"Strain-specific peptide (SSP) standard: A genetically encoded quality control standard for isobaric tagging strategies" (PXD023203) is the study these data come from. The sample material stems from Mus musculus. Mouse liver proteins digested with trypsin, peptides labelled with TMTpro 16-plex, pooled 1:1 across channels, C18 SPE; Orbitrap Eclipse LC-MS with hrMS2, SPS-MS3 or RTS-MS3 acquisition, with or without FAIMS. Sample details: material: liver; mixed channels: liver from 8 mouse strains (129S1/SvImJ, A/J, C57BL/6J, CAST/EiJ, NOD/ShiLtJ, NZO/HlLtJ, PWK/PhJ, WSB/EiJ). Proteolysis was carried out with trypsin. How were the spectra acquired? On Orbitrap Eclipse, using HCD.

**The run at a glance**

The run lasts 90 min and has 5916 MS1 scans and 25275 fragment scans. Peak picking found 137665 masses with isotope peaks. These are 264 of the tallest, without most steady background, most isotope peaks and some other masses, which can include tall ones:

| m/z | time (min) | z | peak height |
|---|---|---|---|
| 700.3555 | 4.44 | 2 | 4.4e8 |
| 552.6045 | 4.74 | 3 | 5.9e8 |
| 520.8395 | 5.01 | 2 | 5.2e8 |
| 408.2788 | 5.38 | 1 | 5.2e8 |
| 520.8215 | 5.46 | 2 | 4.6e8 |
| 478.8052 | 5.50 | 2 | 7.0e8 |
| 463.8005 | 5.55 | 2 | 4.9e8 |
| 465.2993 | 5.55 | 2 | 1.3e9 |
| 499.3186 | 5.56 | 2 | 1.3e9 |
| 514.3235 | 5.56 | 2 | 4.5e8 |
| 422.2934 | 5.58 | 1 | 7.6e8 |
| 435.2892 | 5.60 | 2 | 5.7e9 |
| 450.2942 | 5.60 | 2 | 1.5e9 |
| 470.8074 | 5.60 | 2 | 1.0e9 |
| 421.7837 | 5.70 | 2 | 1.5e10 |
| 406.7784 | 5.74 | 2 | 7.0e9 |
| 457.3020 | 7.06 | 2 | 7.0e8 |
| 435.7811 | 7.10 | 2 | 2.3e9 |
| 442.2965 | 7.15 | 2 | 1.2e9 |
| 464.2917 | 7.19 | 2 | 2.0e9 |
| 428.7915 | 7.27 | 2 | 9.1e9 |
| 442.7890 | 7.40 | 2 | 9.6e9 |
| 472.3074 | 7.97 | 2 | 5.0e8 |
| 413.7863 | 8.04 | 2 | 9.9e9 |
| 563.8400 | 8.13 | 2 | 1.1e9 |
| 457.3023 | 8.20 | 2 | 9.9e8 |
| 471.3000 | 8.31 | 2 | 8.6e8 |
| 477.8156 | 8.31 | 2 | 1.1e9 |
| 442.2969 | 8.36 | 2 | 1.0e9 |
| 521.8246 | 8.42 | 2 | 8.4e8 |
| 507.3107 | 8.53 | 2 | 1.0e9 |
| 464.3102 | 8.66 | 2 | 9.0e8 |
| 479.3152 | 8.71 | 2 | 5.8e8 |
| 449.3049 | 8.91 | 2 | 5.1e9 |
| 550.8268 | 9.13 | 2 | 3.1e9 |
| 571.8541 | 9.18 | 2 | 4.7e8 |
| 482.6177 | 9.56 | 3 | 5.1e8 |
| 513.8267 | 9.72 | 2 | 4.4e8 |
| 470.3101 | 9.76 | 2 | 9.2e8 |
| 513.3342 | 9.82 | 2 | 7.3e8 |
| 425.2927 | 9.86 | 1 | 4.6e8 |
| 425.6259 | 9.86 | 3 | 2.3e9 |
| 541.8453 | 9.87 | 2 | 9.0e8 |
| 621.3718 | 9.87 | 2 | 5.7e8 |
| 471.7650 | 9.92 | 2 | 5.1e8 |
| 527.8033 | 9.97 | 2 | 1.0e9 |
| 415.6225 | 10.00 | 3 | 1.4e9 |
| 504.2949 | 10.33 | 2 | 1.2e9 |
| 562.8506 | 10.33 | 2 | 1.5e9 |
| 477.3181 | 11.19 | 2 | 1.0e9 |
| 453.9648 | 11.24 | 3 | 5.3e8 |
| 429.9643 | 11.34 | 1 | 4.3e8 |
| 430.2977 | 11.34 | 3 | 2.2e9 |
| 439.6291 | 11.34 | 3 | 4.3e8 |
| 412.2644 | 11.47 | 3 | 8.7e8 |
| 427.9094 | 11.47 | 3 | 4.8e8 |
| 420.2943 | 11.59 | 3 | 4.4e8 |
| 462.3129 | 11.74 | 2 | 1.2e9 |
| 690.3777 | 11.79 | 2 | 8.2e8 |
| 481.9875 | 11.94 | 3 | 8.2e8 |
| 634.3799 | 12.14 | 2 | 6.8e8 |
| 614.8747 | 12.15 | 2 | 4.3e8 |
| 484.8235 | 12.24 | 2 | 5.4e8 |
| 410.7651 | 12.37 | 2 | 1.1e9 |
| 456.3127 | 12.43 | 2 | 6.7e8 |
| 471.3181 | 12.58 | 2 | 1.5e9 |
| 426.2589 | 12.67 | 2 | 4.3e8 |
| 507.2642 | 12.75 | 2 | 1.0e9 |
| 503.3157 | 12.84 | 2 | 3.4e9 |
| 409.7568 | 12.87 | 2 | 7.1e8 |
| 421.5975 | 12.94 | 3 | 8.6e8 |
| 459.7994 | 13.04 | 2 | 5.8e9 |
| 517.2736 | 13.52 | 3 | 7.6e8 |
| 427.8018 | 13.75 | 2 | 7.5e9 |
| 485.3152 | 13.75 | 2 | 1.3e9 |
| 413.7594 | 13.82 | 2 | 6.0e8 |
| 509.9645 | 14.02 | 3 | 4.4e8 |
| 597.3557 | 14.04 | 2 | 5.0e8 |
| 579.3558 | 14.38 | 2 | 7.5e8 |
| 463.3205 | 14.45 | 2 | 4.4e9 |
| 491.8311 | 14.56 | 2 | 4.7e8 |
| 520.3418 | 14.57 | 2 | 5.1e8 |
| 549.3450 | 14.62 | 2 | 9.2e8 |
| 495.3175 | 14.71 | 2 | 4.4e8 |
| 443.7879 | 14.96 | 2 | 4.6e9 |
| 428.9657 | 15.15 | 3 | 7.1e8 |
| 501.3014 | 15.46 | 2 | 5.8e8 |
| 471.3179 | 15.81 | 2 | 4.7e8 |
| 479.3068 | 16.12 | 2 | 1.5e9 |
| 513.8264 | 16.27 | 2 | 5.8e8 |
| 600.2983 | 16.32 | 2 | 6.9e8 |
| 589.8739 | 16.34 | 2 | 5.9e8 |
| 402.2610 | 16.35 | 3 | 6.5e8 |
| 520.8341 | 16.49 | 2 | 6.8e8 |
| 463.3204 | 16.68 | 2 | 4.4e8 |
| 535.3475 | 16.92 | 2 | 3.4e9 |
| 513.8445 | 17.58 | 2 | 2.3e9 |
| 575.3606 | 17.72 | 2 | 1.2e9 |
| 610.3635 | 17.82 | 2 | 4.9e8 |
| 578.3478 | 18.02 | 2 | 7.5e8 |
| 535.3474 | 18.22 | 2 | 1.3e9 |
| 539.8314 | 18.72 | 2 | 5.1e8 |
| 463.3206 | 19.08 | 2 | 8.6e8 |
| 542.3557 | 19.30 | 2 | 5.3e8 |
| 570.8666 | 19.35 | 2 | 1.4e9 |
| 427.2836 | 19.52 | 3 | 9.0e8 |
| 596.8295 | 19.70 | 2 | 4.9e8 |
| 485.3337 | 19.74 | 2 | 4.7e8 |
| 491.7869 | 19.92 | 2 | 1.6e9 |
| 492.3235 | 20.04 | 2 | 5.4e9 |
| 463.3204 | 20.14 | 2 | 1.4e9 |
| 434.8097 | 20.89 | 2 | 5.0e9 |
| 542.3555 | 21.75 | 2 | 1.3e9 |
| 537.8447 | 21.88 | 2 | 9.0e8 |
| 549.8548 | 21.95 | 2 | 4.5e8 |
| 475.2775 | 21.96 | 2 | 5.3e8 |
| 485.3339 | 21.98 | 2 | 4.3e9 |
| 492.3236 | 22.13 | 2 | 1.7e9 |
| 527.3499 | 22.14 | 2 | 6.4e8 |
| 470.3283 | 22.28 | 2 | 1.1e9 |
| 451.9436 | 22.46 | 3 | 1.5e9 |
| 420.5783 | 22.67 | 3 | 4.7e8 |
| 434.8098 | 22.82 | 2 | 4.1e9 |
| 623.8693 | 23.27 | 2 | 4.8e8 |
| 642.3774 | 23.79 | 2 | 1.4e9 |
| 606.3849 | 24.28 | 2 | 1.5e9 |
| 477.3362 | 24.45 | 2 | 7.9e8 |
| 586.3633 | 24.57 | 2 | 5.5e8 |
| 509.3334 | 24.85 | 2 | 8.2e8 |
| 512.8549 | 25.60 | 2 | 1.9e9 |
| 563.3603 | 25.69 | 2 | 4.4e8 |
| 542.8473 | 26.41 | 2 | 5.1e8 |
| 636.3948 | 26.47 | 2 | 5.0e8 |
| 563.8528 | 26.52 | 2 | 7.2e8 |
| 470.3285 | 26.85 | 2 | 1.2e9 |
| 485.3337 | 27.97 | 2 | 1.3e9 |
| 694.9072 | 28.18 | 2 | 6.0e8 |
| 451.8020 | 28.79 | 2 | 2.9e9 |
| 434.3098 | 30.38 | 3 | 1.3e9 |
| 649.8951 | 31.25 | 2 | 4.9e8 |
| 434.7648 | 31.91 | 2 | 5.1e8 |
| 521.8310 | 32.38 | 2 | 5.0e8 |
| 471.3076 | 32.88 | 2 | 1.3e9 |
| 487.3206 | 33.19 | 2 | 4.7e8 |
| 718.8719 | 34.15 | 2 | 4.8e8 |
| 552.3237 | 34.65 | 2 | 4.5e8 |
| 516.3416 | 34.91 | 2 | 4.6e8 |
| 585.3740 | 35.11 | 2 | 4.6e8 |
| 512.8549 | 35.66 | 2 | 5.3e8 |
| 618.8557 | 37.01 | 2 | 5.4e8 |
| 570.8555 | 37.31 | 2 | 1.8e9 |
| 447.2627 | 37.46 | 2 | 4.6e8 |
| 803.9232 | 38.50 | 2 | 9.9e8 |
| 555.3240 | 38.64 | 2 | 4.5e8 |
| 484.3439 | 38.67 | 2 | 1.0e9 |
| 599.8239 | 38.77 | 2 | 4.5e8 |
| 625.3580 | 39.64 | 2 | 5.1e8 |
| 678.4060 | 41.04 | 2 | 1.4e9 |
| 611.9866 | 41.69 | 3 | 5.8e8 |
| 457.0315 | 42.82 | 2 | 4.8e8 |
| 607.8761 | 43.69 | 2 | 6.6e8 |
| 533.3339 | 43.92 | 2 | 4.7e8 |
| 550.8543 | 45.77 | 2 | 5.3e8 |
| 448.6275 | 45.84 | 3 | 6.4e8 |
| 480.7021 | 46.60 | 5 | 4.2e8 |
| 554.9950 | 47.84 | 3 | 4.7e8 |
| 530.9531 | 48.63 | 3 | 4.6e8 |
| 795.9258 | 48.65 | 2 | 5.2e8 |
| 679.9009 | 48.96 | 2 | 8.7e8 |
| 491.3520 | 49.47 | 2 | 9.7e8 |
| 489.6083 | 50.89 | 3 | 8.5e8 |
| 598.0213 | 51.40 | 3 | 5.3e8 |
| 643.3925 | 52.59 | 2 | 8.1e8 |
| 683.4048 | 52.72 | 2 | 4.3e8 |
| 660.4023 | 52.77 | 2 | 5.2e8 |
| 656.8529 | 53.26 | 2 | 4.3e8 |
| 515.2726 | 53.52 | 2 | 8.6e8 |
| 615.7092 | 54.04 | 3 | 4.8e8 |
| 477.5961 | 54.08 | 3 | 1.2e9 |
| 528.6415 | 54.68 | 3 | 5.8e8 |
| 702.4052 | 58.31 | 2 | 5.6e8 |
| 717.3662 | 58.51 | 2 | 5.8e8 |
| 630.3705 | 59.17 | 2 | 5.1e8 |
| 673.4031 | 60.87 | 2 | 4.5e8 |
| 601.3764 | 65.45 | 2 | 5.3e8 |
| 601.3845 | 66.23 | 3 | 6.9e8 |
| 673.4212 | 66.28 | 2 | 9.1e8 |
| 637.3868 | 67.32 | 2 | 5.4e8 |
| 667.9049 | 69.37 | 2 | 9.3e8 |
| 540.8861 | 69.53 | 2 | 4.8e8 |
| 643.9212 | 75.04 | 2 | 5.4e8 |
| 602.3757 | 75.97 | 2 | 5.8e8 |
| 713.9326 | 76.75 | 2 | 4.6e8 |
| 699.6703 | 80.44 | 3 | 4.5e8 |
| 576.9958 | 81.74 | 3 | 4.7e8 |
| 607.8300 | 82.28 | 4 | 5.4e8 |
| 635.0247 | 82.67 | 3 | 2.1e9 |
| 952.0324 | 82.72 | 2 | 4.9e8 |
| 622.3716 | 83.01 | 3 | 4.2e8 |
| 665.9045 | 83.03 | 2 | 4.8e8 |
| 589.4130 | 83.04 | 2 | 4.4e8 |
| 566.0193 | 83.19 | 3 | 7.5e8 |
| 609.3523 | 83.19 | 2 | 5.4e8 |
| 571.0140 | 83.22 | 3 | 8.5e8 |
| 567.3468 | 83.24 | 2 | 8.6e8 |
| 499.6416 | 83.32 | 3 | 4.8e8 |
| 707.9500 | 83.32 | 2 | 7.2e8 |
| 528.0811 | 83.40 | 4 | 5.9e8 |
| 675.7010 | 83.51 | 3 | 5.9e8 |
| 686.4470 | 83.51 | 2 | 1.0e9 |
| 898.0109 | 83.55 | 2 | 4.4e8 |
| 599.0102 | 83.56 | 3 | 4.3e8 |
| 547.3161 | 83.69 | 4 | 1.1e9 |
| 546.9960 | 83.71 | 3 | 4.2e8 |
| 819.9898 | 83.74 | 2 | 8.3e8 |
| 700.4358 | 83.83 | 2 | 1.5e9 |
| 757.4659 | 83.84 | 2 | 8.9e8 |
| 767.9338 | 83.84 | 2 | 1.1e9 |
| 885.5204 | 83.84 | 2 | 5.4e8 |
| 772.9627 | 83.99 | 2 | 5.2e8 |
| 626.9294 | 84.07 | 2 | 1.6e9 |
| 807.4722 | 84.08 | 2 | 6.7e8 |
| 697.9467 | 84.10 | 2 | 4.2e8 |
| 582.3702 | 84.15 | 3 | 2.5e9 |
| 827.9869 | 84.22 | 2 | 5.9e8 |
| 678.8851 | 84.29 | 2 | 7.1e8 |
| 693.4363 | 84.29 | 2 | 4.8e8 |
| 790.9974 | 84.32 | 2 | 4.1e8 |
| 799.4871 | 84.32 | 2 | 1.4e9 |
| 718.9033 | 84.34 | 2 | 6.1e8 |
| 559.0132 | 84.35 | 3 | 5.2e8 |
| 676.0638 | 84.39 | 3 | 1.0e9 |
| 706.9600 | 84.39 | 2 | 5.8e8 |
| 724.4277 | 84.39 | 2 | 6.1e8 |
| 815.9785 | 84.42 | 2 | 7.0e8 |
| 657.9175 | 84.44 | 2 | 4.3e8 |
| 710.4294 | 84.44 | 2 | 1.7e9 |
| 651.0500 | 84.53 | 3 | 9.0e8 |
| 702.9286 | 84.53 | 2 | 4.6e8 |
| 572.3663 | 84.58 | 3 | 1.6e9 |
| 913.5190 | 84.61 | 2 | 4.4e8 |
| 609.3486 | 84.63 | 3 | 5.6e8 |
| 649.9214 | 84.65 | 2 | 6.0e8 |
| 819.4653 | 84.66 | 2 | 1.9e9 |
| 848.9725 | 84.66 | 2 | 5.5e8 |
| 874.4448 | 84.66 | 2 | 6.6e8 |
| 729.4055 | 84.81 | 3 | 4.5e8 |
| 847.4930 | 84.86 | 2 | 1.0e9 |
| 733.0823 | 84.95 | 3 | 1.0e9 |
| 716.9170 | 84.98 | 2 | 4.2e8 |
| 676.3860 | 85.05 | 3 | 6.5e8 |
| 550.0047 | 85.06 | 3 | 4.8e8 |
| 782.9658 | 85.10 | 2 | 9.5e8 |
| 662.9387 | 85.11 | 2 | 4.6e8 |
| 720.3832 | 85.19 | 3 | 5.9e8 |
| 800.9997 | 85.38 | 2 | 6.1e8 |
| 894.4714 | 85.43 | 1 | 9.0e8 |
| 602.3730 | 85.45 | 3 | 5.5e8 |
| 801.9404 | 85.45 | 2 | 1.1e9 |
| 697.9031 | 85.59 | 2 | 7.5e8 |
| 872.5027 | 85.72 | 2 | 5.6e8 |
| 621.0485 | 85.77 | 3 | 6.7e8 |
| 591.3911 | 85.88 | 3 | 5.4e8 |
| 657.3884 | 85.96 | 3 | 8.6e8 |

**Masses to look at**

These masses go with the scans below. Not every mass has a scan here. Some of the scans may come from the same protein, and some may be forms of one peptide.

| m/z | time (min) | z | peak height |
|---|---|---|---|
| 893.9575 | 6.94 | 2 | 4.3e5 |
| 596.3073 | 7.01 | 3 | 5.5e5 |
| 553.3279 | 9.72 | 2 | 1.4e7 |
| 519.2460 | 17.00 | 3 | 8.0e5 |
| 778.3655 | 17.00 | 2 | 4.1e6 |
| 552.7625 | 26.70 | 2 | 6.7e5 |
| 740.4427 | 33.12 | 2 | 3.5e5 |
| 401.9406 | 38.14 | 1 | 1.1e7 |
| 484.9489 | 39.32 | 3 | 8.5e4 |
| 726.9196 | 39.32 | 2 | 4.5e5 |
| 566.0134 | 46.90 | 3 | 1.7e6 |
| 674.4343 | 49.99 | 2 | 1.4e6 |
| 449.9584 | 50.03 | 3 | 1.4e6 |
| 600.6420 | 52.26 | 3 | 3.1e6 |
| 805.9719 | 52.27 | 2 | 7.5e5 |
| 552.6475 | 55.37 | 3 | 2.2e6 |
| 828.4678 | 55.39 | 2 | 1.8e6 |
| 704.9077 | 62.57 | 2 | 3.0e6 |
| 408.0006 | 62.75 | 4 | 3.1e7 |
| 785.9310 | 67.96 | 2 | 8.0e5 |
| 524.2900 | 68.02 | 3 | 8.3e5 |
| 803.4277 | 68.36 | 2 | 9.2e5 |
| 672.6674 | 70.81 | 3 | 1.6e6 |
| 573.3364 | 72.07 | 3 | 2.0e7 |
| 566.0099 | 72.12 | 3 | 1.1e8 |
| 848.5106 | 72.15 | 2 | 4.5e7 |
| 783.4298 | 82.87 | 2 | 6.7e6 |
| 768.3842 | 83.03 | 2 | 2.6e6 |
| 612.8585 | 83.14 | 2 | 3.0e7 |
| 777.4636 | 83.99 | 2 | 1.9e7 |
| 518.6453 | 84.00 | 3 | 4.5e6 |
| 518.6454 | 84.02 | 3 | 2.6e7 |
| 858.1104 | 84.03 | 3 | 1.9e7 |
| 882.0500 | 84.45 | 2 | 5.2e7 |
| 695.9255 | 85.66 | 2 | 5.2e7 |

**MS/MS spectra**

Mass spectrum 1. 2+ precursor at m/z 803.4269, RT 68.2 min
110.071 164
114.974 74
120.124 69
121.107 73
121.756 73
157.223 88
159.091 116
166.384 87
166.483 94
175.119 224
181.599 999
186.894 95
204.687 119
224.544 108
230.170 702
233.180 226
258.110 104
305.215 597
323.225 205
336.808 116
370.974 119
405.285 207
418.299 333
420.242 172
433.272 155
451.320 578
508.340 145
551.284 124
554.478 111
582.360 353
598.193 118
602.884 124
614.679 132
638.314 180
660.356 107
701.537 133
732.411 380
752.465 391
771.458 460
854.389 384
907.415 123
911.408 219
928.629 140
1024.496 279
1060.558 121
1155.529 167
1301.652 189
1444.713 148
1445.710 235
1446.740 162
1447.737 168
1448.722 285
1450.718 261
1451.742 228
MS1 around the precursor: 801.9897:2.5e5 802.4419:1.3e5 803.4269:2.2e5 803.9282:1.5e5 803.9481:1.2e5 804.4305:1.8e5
Possible sequences:
#1 [TMTpro]-S[Formyl]MSTDGLMK[TMTpro] (fairly high, 90%)
Peak annotations: {"cleaved tag": 305.215, "b1": 420.242, "y1": 451.320, "b2": 551.284, "y2": 582.360, "b3": 638.314, "y4": 752.465, "b5": 854.389, "b6": 911.408, "b7": 1024.496, "b8": 1155.529}

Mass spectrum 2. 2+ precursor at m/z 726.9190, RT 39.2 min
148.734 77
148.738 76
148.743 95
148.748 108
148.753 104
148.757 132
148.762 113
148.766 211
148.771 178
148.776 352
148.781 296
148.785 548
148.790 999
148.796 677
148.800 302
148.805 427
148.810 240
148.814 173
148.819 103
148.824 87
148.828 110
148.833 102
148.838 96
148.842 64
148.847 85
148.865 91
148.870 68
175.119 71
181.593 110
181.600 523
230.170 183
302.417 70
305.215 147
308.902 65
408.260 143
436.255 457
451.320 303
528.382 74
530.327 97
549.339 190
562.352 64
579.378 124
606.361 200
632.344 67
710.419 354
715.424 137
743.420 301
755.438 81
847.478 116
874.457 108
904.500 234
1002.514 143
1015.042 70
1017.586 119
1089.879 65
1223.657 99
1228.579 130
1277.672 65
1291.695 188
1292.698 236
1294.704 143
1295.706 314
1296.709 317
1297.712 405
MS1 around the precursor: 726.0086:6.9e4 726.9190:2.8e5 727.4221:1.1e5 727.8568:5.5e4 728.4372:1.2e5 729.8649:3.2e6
Possible sequences:
#1 [TMTpro]-MIGHMQK[TMTpro] (high, 99%)
Peak annotations: {"cleaved tag": 305.215, "a1": 408.260, "b1": 436.255, "y1": 451.320, "b2": 549.339, "y2-NH3": 562.352, "y2": 579.378, "b3": 606.361, "y3": 710.419, "a4": 715.424, "b4": 743.420, "y4": 847.478, "b5": 874.457, "y5": 904.500, "b6": 1002.514, "y6": 1017.586}

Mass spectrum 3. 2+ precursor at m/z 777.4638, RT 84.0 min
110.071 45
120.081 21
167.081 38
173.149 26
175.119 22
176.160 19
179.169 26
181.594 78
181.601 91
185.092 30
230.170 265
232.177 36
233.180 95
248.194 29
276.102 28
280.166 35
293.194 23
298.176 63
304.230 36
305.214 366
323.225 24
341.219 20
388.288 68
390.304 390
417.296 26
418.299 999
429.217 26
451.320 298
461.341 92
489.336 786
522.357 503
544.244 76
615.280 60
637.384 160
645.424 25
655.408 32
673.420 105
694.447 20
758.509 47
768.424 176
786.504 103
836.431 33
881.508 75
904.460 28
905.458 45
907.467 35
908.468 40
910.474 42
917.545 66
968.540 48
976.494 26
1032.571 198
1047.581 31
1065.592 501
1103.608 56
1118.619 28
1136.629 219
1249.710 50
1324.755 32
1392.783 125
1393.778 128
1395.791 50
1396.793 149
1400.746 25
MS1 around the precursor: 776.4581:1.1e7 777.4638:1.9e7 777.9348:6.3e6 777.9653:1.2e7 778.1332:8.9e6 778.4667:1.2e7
Possible sequences:
#1 [TMTpro]-LAPSLMDAK[TMTpro] (high, 99%)
Peak annotations: {"internal PS-H2O": 167.081, "internal PS": 185.092, "internal PSL-H2O": 280.166, "internal PSL": 298.176, "cleaved tag": 305.214, "a1": 390.304, "b1": 418.299, "internal PSLM": 429.217, "y1": 451.320, "a2": 461.341, "b2": 489.336, "y2": 522.357, "internal PSLMD": 544.244, "internal PSLMDA": 615.280, "y3": 637.384, "a4": 645.424, "b4-H2O": 655.408, "b4": 673.420, "a5": 758.509, "y4": 768.424, "b5": 786.504, "y5": 881.508, "b6": 917.545, "y6": 968.540, "b7": 1032.571, "y7-H2O": 1047.581, "y7": 1065.592, "b8": 1103.608, "y8-H2O": 1118.619, "y8": 1136.629}

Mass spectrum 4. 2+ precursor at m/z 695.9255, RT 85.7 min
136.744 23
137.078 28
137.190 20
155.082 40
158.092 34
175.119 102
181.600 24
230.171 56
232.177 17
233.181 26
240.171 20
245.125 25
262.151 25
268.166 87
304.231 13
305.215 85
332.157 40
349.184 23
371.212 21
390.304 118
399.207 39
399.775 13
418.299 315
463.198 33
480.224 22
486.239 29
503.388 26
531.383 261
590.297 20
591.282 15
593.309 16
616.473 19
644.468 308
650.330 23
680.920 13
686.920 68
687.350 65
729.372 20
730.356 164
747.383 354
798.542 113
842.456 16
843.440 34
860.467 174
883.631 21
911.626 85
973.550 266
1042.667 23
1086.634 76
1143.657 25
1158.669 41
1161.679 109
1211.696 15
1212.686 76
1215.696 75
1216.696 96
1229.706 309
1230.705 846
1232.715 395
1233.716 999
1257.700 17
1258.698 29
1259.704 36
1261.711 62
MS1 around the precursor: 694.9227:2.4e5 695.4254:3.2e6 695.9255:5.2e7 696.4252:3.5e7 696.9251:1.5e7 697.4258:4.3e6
Possible sequences:
#1 [TMTpro]-LILPGLMSSR (high, 99%)
Peak annotations: {"internal PG": 155.082, "y1-NH3": 158.092, "y1": 175.119, "y2-NH3": 245.125, "y2": 262.151, "internal LPG": 268.166, "cleaved tag": 305.215, "y3-NH3": 332.157, "y3": 349.184, "a1": 390.304, "internal PGLM": 399.207, "b1": 418.299, "y4-NH3": 463.198, "y4": 480.224, "internal PGLMS": 486.239, "a2": 503.388, "b2": 531.383, "y5": 593.309, "a3": 616.473, "b3": 644.468, "y6": 650.330, "parent-H2O++": 686.920, "y7-H2O": 729.372, "y7-NH3": 730.356, "y7": 747.383, "b5": 798.542, "y8-H2O": 842.456, "y8-NH3": 843.440, "y8": 860.467, "a6": 883.631, "b6": 911.626, "y9": 973.550, "b7": 1042.667}

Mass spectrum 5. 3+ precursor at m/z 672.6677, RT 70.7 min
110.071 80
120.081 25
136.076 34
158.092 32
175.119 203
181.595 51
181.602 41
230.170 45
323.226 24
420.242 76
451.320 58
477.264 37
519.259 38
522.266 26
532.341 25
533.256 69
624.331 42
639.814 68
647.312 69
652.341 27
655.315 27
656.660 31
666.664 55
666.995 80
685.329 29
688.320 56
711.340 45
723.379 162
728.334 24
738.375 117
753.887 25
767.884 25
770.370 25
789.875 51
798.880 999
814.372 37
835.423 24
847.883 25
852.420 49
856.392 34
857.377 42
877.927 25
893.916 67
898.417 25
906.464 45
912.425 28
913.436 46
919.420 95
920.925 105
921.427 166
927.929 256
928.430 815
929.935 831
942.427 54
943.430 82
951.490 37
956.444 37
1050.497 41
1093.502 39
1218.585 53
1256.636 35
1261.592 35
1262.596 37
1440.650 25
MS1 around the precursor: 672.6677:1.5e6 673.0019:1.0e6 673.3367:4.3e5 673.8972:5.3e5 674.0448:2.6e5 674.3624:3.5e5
Possible sequences: no reliable match

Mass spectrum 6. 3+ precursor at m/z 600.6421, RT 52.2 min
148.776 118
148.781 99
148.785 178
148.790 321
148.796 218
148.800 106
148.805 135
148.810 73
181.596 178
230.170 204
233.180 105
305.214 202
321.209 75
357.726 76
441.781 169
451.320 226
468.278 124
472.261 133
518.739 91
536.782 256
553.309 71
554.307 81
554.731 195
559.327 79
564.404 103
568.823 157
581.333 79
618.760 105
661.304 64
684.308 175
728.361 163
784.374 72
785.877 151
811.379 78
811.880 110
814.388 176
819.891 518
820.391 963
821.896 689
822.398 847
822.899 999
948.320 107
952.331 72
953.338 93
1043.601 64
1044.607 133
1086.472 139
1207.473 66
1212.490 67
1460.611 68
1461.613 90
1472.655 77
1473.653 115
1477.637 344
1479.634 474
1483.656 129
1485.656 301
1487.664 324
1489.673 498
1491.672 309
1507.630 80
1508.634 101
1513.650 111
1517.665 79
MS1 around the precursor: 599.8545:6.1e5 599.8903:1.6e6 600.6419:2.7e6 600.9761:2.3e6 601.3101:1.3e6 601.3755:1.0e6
Possible sequences: not identified

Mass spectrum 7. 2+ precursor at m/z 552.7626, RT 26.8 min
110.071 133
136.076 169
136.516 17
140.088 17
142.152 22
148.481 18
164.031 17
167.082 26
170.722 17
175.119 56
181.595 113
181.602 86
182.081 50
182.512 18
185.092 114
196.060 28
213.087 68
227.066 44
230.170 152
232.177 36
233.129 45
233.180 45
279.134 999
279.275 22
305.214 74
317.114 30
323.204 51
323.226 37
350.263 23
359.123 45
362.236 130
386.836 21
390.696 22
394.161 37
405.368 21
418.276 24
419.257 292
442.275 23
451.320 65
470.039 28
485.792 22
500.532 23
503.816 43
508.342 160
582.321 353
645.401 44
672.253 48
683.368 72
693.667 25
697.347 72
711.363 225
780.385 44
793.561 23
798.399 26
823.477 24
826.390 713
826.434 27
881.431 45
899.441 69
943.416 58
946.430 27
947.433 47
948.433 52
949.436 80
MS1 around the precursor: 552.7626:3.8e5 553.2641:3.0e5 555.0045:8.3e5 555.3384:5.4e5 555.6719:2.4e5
Possible sequences:
#1 [TMTpro]-GGYEDPY (high, 99%)
Peak annotations: {"Imm-Y": 136.076, "y1": 182.081, "internal DP-CO": 185.092, "internal DP": 213.087, "y2": 279.134, "cleaved tag": 305.214, "b1": 362.236, "y3": 394.161, "b2": 419.257, "b3": 582.321, "a4": 683.368, "b4": 711.363, "a5": 798.399, "b5": 826.390}

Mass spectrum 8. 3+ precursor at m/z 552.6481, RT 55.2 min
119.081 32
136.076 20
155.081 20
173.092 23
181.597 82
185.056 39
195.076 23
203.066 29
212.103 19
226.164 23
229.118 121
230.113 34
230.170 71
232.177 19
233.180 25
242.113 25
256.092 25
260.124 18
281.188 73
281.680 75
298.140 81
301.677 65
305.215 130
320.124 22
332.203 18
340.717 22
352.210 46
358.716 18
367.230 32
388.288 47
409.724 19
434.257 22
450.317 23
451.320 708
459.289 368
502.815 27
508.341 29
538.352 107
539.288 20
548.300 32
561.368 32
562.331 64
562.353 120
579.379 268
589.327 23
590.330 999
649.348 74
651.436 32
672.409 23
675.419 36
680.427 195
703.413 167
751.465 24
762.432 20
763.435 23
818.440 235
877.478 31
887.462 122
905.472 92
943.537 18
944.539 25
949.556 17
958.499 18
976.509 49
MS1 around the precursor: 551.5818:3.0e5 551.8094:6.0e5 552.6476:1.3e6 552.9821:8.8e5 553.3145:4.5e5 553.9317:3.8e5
Possible sequences:
#1 [TMTpro]-PGMIDSATQK[TMTpro] (high, 99%)
Peak annotations: {"internal AT-H2O": 155.081, "internal AT": 173.092, "internal DS-H2O": 185.056, "internal DS": 203.066, "internal TQ-H2O": 212.103, "y1++": 226.164, "internal ID": 229.118, "internal TQ": 230.113, "internal SAT-H2O": 242.113, "internal SAT": 260.124, "y2-NH3++": 281.680, "cleaved tag": 305.215, "y3-NH3++": 332.203, "y3++": 340.717, "y4-H2O++": 367.230, "y1": 451.320, "b2": 459.289, "y2-H2O": 561.368, "a3": 562.331, "y2-NH3": 562.353, "y2": 579.379, "b3": 590.330, "a4": 675.419, "y3": 680.427, "b4": 703.413, "y4": 751.465, "b5": 818.440, "a6": 877.478, "b6-H2O": 887.462, "b6": 905.472, "b7-H2O": 958.499, "b7": 976.509}

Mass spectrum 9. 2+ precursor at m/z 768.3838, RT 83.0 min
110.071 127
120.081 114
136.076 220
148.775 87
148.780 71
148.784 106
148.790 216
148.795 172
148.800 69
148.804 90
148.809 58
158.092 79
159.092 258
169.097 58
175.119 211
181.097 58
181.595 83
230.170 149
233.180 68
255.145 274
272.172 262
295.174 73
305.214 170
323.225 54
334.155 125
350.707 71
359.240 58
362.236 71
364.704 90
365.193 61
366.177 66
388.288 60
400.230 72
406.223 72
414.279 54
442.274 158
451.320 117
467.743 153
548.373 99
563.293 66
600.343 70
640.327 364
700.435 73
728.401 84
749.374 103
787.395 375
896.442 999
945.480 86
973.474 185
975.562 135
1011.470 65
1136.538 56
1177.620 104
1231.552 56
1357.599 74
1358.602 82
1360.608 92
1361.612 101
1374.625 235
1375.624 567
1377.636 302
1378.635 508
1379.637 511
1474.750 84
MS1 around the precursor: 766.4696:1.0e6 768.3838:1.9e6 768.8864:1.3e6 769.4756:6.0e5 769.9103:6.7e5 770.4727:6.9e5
Possible sequences:
#1 [TMTpro]-GYDFWYQPR (high, 99%)
Peak annotations: {"Imm-F": 120.081, "Imm-Y": 136.076, "y1-NH3": 158.092, "Imm-W": 159.092, "y1": 175.119, "y2-NH3": 255.145, "y2": 272.172, "cleaved tag": 305.214, "b1": 362.236, "y3": 400.230, "y4": 563.293, "b3": 640.327, "y5": 749.374, "b4": 787.395, "y6": 896.442, "a5": 945.480, "b5": 973.474, "y7": 1011.470, "b6": 1136.538}

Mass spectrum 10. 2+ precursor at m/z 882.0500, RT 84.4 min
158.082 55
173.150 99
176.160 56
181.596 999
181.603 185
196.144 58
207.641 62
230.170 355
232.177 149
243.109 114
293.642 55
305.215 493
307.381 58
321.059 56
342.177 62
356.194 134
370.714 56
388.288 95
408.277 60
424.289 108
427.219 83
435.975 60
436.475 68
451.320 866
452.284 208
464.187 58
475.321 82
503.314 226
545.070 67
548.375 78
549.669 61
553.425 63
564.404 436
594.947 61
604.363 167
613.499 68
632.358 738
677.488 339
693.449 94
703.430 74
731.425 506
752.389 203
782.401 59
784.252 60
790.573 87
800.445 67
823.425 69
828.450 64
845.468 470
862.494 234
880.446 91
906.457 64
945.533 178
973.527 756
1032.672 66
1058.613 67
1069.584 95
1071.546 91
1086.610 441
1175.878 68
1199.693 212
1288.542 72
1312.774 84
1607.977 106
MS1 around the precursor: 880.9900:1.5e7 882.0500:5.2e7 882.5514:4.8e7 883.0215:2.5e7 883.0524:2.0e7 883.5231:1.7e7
Possible sequences:
#1 [TMTpro]-PTEVNQILIK[TMTpro] (high, 99%)
Peak annotations: {"internal NQ": 243.109, "cleaved tag": 305.215, "internal VNQ": 342.177, "internal NQI": 356.194, "y1": 451.320, "a2": 475.321, "b2": 503.314, "y2": 564.404, "a3": 604.363, "b3": 632.358, "y3": 677.488, "a4": 703.430, "b4": 731.425, "y4": 790.573, "b5-NH3": 828.450, "b5": 845.468, "a6": 945.533, "b6": 973.527, "y6": 1032.672, "a7": 1058.613, "b7-NH3": 1069.584, "b7": 1086.610, "b8": 1199.693, "b9": 1312.774}

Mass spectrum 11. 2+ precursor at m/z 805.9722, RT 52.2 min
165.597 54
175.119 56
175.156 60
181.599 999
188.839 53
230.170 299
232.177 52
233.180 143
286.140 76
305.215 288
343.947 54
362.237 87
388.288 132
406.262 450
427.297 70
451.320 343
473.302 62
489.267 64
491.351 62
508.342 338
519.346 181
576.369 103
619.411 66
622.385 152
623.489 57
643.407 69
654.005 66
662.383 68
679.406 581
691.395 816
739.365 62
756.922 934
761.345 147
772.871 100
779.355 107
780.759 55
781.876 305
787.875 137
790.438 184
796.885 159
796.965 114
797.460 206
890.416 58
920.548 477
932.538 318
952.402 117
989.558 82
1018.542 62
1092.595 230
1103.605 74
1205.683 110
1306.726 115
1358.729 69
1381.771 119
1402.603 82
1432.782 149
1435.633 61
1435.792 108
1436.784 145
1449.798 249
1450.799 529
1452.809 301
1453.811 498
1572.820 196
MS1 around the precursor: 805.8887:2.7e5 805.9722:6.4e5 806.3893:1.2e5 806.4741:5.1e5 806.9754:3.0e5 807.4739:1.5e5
Possible sequences:
#1 [TMTpro]-TLGDLQGNGK[TMTpro] (high, 99%)
Peak annotations: {"internal LGD": 286.140, "cleaved tag": 305.215, "b1": 406.262, "y1": 451.320, "a2": 491.351, "y2": 508.342, "b2": 519.346, "b3": 576.369, "y3": 622.385, "y4-NH3": 662.383, "y4": 679.406, "b4": 691.395, "y5-NH3": 790.438, "parent-H2O++": 796.965, "parent-NH3++": 797.460, "y6": 920.548, "b6": 932.538, "b7": 989.558, "y7-NH3": 1018.542, "y8": 1092.595, "b8": 1103.605, "y9": 1205.683}

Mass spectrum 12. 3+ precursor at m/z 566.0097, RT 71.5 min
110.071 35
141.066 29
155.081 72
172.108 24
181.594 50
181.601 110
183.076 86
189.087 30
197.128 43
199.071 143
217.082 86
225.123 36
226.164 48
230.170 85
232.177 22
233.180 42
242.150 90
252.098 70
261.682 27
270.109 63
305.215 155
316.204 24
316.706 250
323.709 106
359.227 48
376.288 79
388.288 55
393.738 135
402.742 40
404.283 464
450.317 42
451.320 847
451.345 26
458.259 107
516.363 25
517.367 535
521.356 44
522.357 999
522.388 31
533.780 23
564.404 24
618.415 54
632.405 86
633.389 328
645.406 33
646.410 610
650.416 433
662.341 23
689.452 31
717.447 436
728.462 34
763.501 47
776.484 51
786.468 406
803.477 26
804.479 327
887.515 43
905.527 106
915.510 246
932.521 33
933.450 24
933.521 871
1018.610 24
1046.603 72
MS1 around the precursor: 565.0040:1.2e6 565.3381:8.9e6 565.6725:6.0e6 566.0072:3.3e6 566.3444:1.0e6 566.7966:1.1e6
Possible sequences:
#1 [TMTpro]-VIEASEIQAK[TMTpro] (high, 99%)
Peak annotations: {"internal SE-CO": 189.087, "internal SE-H2O": 199.071, "internal SE": 217.082, "y1++": 226.164, "internal IQ": 242.150, "y2++": 261.682, "cleaved tag": 305.215, "a1": 376.288, "b1": 404.283, "y1": 451.320, "b2": 517.367, "y2": 522.357, "a3": 618.415, "y3-H2O": 632.405, "y3-NH3": 633.389, "b3": 646.410, "y3": 650.416, "a4": 689.452, "b4": 717.447, "y4": 763.501, "a5": 776.484, "b5-H2O": 786.468, "b5": 804.479, "a6": 905.527, "b6-H2O": 915.510, "b6": 933.521, "a7": 1018.610, "b7": 1046.603}

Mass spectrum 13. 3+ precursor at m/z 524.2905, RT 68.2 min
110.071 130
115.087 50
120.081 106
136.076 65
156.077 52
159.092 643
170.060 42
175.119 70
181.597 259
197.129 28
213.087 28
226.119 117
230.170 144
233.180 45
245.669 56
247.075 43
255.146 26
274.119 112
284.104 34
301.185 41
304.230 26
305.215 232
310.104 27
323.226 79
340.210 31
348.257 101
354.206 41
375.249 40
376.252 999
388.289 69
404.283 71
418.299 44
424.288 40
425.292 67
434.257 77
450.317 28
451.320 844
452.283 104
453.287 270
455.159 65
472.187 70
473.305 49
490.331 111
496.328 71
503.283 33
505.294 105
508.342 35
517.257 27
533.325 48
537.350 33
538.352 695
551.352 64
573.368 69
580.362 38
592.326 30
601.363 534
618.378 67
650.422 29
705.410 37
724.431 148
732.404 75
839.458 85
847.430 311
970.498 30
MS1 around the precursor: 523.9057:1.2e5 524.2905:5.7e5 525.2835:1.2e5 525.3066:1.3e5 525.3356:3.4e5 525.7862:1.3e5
Possible sequences:
#1 [TMTpro]-APQMDWSK[TMTpro] (high, 99%)
Peak annotations: {"Imm-W": 159.092, "internal PQ": 226.119, "internal MD": 247.075, "internal WS": 274.119, "cleaved tag": 305.215, "a1": 348.257, "y3-NH3++": 354.206, "b1": 376.252, "y1": 451.320, "internal PQMD": 472.187, "b2": 473.305, "y2": 538.352, "a3": 573.368, "b3": 601.363, "y3": 724.431, "b4": 732.404, "y4": 839.458, "b5": 847.430, "y5": 970.498}

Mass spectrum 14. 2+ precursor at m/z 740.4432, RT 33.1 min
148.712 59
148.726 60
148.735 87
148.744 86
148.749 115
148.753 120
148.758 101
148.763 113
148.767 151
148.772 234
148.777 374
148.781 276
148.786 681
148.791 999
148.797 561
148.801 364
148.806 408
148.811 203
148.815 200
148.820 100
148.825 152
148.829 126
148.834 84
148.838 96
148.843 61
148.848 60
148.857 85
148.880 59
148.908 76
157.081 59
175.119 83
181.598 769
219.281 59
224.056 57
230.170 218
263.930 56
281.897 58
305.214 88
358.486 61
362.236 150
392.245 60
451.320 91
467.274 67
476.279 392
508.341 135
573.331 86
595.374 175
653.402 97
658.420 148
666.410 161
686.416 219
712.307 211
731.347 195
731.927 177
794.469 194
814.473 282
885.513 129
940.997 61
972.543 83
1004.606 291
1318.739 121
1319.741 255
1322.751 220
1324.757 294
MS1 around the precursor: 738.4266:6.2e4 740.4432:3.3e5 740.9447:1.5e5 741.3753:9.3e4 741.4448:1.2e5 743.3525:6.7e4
Possible sequences:
#1 [TMTpro]-GNPIQASGK[TMTpro] (high, 99%)
Peak annotations: {"cleaved tag": 305.214, "b1": 362.236, "y1": 451.320, "b2": 476.279, "y2": 508.341, "b3": 573.331, "y3": 595.374, "a4": 658.420, "y4": 666.410, "b4": 686.416, "parent-NH3++": 731.927, "y5": 794.469, "b5": 814.473, "b6": 885.513, "b7": 972.543, "y7": 1004.606}

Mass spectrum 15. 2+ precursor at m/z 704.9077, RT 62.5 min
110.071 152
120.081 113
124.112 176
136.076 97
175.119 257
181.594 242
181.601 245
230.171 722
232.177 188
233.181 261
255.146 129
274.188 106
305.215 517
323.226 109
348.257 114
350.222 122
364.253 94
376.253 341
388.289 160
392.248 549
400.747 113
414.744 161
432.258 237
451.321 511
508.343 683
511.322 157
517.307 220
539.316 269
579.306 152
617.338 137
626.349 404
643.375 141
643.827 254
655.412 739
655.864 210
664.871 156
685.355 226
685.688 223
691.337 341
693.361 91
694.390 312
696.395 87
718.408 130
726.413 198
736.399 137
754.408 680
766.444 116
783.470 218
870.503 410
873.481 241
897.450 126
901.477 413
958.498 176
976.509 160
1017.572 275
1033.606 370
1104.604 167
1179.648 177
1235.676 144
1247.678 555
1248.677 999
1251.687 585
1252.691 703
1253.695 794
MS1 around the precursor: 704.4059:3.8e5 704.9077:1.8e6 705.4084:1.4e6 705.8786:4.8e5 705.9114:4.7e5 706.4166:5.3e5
Possible sequences:
#1 [TMTpro]-SFSQFGK[TMTpro] (high, 99%)
Peak annotations: {"Imm-F": 120.081, "cleaved tag": 305.215, "a1": 364.253, "b1": 392.248, "y1": 451.321, "y2": 508.343, "a2": 511.322, "b2": 539.316, "b3": 626.349, "y3": 655.412, "parent-NH3++": 696.395, "a4": 726.413, "b4-H2O": 736.399, "b4": 754.408, "y4-NH3": 766.444, "y4": 783.470, "y5": 870.503, "a5": 873.481, "b5": 901.477, "b6": 958.498, "y6": 1017.572}

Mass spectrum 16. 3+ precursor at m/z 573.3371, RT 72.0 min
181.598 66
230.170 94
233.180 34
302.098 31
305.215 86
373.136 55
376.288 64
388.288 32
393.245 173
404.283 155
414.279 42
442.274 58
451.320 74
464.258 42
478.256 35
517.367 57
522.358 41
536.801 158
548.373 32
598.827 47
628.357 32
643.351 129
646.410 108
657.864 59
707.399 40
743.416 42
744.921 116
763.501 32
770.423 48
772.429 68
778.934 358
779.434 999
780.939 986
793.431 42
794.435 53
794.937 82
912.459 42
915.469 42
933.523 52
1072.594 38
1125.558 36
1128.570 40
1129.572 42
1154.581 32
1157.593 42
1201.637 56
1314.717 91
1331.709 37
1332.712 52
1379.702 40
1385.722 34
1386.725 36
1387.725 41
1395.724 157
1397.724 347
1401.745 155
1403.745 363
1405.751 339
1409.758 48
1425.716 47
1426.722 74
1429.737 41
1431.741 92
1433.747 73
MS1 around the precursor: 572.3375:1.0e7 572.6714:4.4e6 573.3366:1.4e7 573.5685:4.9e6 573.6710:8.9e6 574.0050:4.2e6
Possible sequences:
#1 [TMTpro]-VIEASEIQAK[TMTpro], carrying a sodium ion in place of a proton (+21.982 Da) at an undetermined site (low, 40%)
#2 none of these (low, 60%)
Peak annotations: {"cleaved tag": 305.215, "a1": 376.288, "b1": 404.283, "y1": 451.320, "b2": 517.367, "y2": 522.358, "y7++": 536.801, "b3": 646.410, "y9++": 657.864, "y4": 763.501, "y7": 1072.594, "y8": 1201.637, "y9": 1314.717}

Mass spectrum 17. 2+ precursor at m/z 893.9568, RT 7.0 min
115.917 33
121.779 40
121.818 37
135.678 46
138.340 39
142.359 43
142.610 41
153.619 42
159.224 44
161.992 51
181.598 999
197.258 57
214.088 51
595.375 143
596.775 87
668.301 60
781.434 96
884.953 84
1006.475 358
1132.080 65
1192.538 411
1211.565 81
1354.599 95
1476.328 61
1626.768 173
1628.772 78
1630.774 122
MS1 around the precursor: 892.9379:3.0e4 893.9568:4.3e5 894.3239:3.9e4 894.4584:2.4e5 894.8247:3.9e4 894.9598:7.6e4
Possible sequences:
#1 [TMTpro]-DRGEEDADGSK[TMTpro] (fairly high, 90%)
Peak annotations: {"y3": 595.375, "b8++": 596.775, "y5": 781.434, "parent-H2O++": 884.953, "b6": 1006.475, "b8": 1192.538, "y9": 1211.565}

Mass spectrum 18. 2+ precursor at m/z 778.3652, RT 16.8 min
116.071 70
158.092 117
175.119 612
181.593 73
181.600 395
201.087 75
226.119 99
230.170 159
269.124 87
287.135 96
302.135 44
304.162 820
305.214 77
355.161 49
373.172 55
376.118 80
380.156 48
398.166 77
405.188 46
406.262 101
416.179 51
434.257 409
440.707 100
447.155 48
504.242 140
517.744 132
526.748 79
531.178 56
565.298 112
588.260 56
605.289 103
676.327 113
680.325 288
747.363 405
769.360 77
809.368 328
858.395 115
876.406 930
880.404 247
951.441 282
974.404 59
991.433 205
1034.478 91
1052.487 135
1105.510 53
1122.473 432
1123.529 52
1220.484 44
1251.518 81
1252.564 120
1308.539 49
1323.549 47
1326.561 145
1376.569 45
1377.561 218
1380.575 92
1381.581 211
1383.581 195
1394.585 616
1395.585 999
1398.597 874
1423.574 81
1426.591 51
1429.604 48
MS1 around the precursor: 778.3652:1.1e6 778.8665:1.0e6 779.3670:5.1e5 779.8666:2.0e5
Possible sequences:
#1 [TMTpro]-EMDEAATAEER (high, 99%)
Peak annotations: {"y1-NH3": 158.092, "y1": 175.119, "internal EA": 201.087, "y2-NH3": 287.135, "internal TAE": 302.135, "y2": 304.162, "cleaved tag": 305.214, "internal EAAT": 373.172, "internal MDE": 376.118, "a1": 406.262, "y3-NH3": 416.179, "b1": 434.257, "internal MDEA": 447.155, "y4": 504.242, "b2": 565.298, "y5-NH3": 588.260, "y5": 605.289, "y6": 676.327, "b3": 680.325, "y7": 747.363, "parent-H2O++": 769.360, "b4": 809.368, "y8-H2O": 858.395, "y8": 876.406, "b5": 880.404, "b6": 951.441, "y9-NH3": 974.404, "y9": 991.433, "b7-H2O": 1034.478, "b7": 1052.487, "b8-H2O": 1105.510, "y10": 1122.473, "b8": 1123.529, "b9": 1252.564}

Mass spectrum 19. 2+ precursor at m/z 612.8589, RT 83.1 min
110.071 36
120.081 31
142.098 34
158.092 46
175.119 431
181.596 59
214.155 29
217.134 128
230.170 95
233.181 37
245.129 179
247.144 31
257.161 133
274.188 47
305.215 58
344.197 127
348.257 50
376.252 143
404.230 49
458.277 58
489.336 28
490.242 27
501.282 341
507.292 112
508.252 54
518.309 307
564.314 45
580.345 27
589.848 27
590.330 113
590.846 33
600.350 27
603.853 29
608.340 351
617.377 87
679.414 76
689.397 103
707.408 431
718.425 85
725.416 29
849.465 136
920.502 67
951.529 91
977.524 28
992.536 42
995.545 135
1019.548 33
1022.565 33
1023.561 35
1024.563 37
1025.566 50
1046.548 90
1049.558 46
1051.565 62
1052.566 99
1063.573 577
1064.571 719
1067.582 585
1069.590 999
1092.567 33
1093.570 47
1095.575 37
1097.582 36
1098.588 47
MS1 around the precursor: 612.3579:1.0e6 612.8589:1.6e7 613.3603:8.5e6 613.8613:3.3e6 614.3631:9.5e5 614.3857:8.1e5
Possible sequences:
#1 [TMTpro]-AMTVPFVR (high, 99%)
Peak annotations: {"Imm-F": 120.081, "y1-NH3": 158.092, "y1": 175.119, "y2-NH3": 257.161, "y2": 274.188, "cleaved tag": 305.215, "internal VPF": 344.197, "a1": 348.257, "b1": 376.252, "y3-NH3": 404.230, "y4-NH3": 501.282, "b2": 507.292, "y4": 518.309, "a3": 580.345, "b3-H2O": 590.330, "y5-NH3": 600.350, "parent-H2O++": 603.853, "b3": 608.340, "y5": 617.377, "a4": 679.414, "b4-H2O": 689.397, "b4": 707.408, "y6": 718.425, "y7": 849.465, "b6": 951.529}

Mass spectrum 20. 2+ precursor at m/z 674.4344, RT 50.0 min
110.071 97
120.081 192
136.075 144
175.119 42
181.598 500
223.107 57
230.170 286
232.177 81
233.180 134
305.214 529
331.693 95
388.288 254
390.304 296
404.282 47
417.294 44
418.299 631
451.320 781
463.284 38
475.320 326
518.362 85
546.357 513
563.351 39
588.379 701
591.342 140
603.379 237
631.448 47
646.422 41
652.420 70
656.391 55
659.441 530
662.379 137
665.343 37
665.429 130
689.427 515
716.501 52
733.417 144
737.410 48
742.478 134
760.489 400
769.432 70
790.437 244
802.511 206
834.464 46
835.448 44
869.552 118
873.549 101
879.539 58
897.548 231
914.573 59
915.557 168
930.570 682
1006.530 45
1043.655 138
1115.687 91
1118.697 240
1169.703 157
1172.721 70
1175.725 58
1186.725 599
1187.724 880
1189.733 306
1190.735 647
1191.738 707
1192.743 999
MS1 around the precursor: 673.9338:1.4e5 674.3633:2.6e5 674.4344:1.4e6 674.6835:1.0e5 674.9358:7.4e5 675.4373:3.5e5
Possible sequences:
#1 [TMTpro]-IGALTHK[TMTpro] (high, 99%)
Peak annotations: {"Imm-H": 110.071, "cleaved tag": 305.214, "a1": 390.304, "b1": 418.299, "y1": 451.320, "b2": 475.320, "a3": 518.362, "b3": 546.357, "y2": 588.379, "a4": 631.448, "b4": 659.441, "parent-H2O++": 665.429, "y3": 689.427, "b5-H2O": 742.478, "b5": 760.489, "y4": 802.511, "a6": 869.552, "y5": 873.549, "b6-H2O": 879.539, "b6": 897.548, "y6": 930.570}

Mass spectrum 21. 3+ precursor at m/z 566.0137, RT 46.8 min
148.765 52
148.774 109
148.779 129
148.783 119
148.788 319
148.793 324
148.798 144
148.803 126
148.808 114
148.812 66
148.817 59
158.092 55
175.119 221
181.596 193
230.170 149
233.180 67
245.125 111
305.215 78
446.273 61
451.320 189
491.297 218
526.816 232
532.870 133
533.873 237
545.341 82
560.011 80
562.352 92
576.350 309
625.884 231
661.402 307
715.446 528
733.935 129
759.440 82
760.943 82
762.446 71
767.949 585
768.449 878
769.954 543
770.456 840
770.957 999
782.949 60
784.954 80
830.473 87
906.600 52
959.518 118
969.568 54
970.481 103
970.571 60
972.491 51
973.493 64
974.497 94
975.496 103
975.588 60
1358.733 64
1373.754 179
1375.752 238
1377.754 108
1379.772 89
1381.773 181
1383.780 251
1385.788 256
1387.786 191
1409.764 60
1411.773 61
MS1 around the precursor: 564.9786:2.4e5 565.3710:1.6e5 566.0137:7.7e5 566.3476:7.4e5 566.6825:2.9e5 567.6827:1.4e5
Possible sequences:
#1 [TMTpro]-K[TMTpro]EDAVVAISR (high, 99%)
Peak annotations: {"y1-NH3": 158.092, "y1": 175.119, "y2-NH3": 245.125, "cleaved tag": 305.215, "y4": 446.273, "b3++": 491.297, "b4++": 526.816, "y5": 545.341, "parent-H2O+++": 560.011, "b5++": 576.350, "b6++": 625.884, "b7++": 661.402, "y7": 715.446, "y8": 830.473, "y9": 959.518}

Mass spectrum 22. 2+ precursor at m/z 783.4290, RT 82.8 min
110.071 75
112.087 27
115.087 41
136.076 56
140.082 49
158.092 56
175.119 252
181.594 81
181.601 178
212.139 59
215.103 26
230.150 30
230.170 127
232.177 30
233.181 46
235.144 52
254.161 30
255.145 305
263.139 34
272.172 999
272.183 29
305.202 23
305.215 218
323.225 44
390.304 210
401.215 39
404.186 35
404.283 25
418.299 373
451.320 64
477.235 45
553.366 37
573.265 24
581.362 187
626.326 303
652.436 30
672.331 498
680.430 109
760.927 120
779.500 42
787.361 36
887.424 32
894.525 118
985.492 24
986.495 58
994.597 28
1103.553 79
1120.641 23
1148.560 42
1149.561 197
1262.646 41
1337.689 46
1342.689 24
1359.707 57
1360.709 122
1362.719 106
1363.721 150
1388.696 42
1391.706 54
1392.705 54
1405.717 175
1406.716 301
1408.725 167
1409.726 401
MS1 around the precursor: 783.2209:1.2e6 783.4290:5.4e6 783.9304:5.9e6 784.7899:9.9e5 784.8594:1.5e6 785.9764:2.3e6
Possible sequences:
#1 [TMTpro]-IYVVDVGS[Formyl]EPR (fairly high, 85%)
#2 none of these (very low, 15%)
Peak annotations: {"Imm-R-NH3": 112.087, "Imm-Y": 136.076, "y1-NH3": 158.092, "y1": 175.119, "internal VD": 215.103, "internal YV-CO": 235.144, "y2-H2O": 254.161, "y2-NH3": 255.145, "internal YV": 263.139, "y2": 272.172, "cleaved tag": 305.215, "a1": 390.304, "y3": 401.215, "b1": 418.299, "internal YVVD": 477.235, "a2": 553.366, "y5": 573.265, "b2": 581.362, "a3": 652.436, "y6": 672.331, "b3": 680.430, "b4": 779.500, "y7": 787.361, "b5": 894.525, "y9": 985.492, "y10": 1148.560}

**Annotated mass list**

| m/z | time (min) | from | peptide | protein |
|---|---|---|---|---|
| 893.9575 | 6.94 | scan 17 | [TMTpro]-DRGEEDADGSK[TMTpro] | Eif4g1 |
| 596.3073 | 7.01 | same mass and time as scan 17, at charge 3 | [TMTpro]-DRGEEDADGSK[TMTpro] | Eif4g1 |
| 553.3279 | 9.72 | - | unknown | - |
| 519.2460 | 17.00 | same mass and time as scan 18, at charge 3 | [TMTpro]-EMDEAATAEER | Eif4g1 |
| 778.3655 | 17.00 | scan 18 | [TMTpro]-EMDEAATAEER | Eif4g1 |
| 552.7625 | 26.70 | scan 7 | [TMTpro]-GGYEDPY | Syncrip |
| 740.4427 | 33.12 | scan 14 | [TMTpro]-GNPIQASGK[TMTpro] | Helz2 |
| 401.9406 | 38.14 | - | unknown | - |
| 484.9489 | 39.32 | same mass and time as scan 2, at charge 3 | [TMTpro]-MIGHMQK[TMTpro] | Agxt |
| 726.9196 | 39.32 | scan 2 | [TMTpro]-MIGHMQK[TMTpro] | Agxt |
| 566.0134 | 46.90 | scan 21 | [TMTpro]-K[TMTpro]EDAVVAISR | Abca6 |
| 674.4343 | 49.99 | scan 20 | [TMTpro]-IGALTHK[TMTpro] | Hagh |
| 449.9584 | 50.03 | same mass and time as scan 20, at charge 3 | [TMTpro]-IGALTHK[TMTpro] | Hagh |
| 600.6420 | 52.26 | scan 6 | unknown | - |
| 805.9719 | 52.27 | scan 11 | [TMTpro]-TLGDLQGNGK[TMTpro] | Selenbp2 (or a close relative) |
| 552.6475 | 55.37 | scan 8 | [TMTpro]-PGMIDSATQK[TMTpro] | Fgg |
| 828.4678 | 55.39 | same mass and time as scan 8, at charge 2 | [TMTpro]-PGMIDSATQK[TMTpro] | Fgg |
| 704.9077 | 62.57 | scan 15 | [TMTpro]-SFSQFGK[TMTpro] | Syncrip |
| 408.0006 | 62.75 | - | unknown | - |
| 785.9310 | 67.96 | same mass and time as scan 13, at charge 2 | [TMTpro]-APQMDWSK[TMTpro] | Nherf1 |
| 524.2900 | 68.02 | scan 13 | [TMTpro]-APQMDWSK[TMTpro] | Nherf1 |
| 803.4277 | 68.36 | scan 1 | [TMTpro]-S[Formyl]MSTDGLMK[TMTpro] | Cs |
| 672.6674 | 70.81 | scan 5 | unknown | - |
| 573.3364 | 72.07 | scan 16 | [TMTpro]-VIEASEIQAK[TMTpro] + a sodium ion in place of a proton (+21.982 Da) (site open) (only a guess) | Selenbp2 (or a close relative), if the peptide is right |
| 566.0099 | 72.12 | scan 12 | [TMTpro]-VIEASEIQAK[TMTpro] | Selenbp2 (or a close relative) |
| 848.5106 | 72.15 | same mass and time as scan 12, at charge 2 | [TMTpro]-VIEASEIQAK[TMTpro] | Selenbp2 (or a close relative) |
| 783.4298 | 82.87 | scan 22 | [TMTpro]-IYVVDVGS[Formyl]EPR | Selenbp2 (or a close relative) |
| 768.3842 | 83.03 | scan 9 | [TMTpro]-GYDFWYQPR | Selenbp2 (or a close relative) |
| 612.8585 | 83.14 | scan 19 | [TMTpro]-AMTVPFVR | Hadha |
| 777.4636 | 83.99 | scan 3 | [TMTpro]-LAPSLMDAK[TMTpro] | Keg1 |
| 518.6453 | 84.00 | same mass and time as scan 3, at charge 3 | [TMTpro]-LAPSLMDAK[TMTpro] | Keg1 |
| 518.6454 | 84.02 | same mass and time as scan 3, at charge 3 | [TMTpro]-LAPSLMDAK[TMTpro] | Keg1 |
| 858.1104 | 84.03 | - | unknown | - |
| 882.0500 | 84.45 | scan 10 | [TMTpro]-PTEVNQILIK[TMTpro] | Ephx2 |
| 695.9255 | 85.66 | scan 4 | [TMTpro]-LILPGLMSSR | a variant or close relative of Selenbp2 |

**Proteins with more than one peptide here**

- Scans 4, 9, 11, 12 and 22: 5 peptides of Selenium-binding protein 2 (Selenbp2, Q63836) or of its close relatives. Scan 16 may belong here too.
- Scans 7 and 15: 2 peptides of Heterogeneous nuclear ribonucleoprotein Q (Syncrip, Q7TMK9). These scans cover residues 357-363 and 479-485 of its 623 residues.
- Scans 17 and 18: 2 peptides of Eukaryotic translation initiation factor 4 gamma 1 (Eif4g1, Q6NZJ6). These scans cover residues 750-760 and 871-881 of its 1600 residues.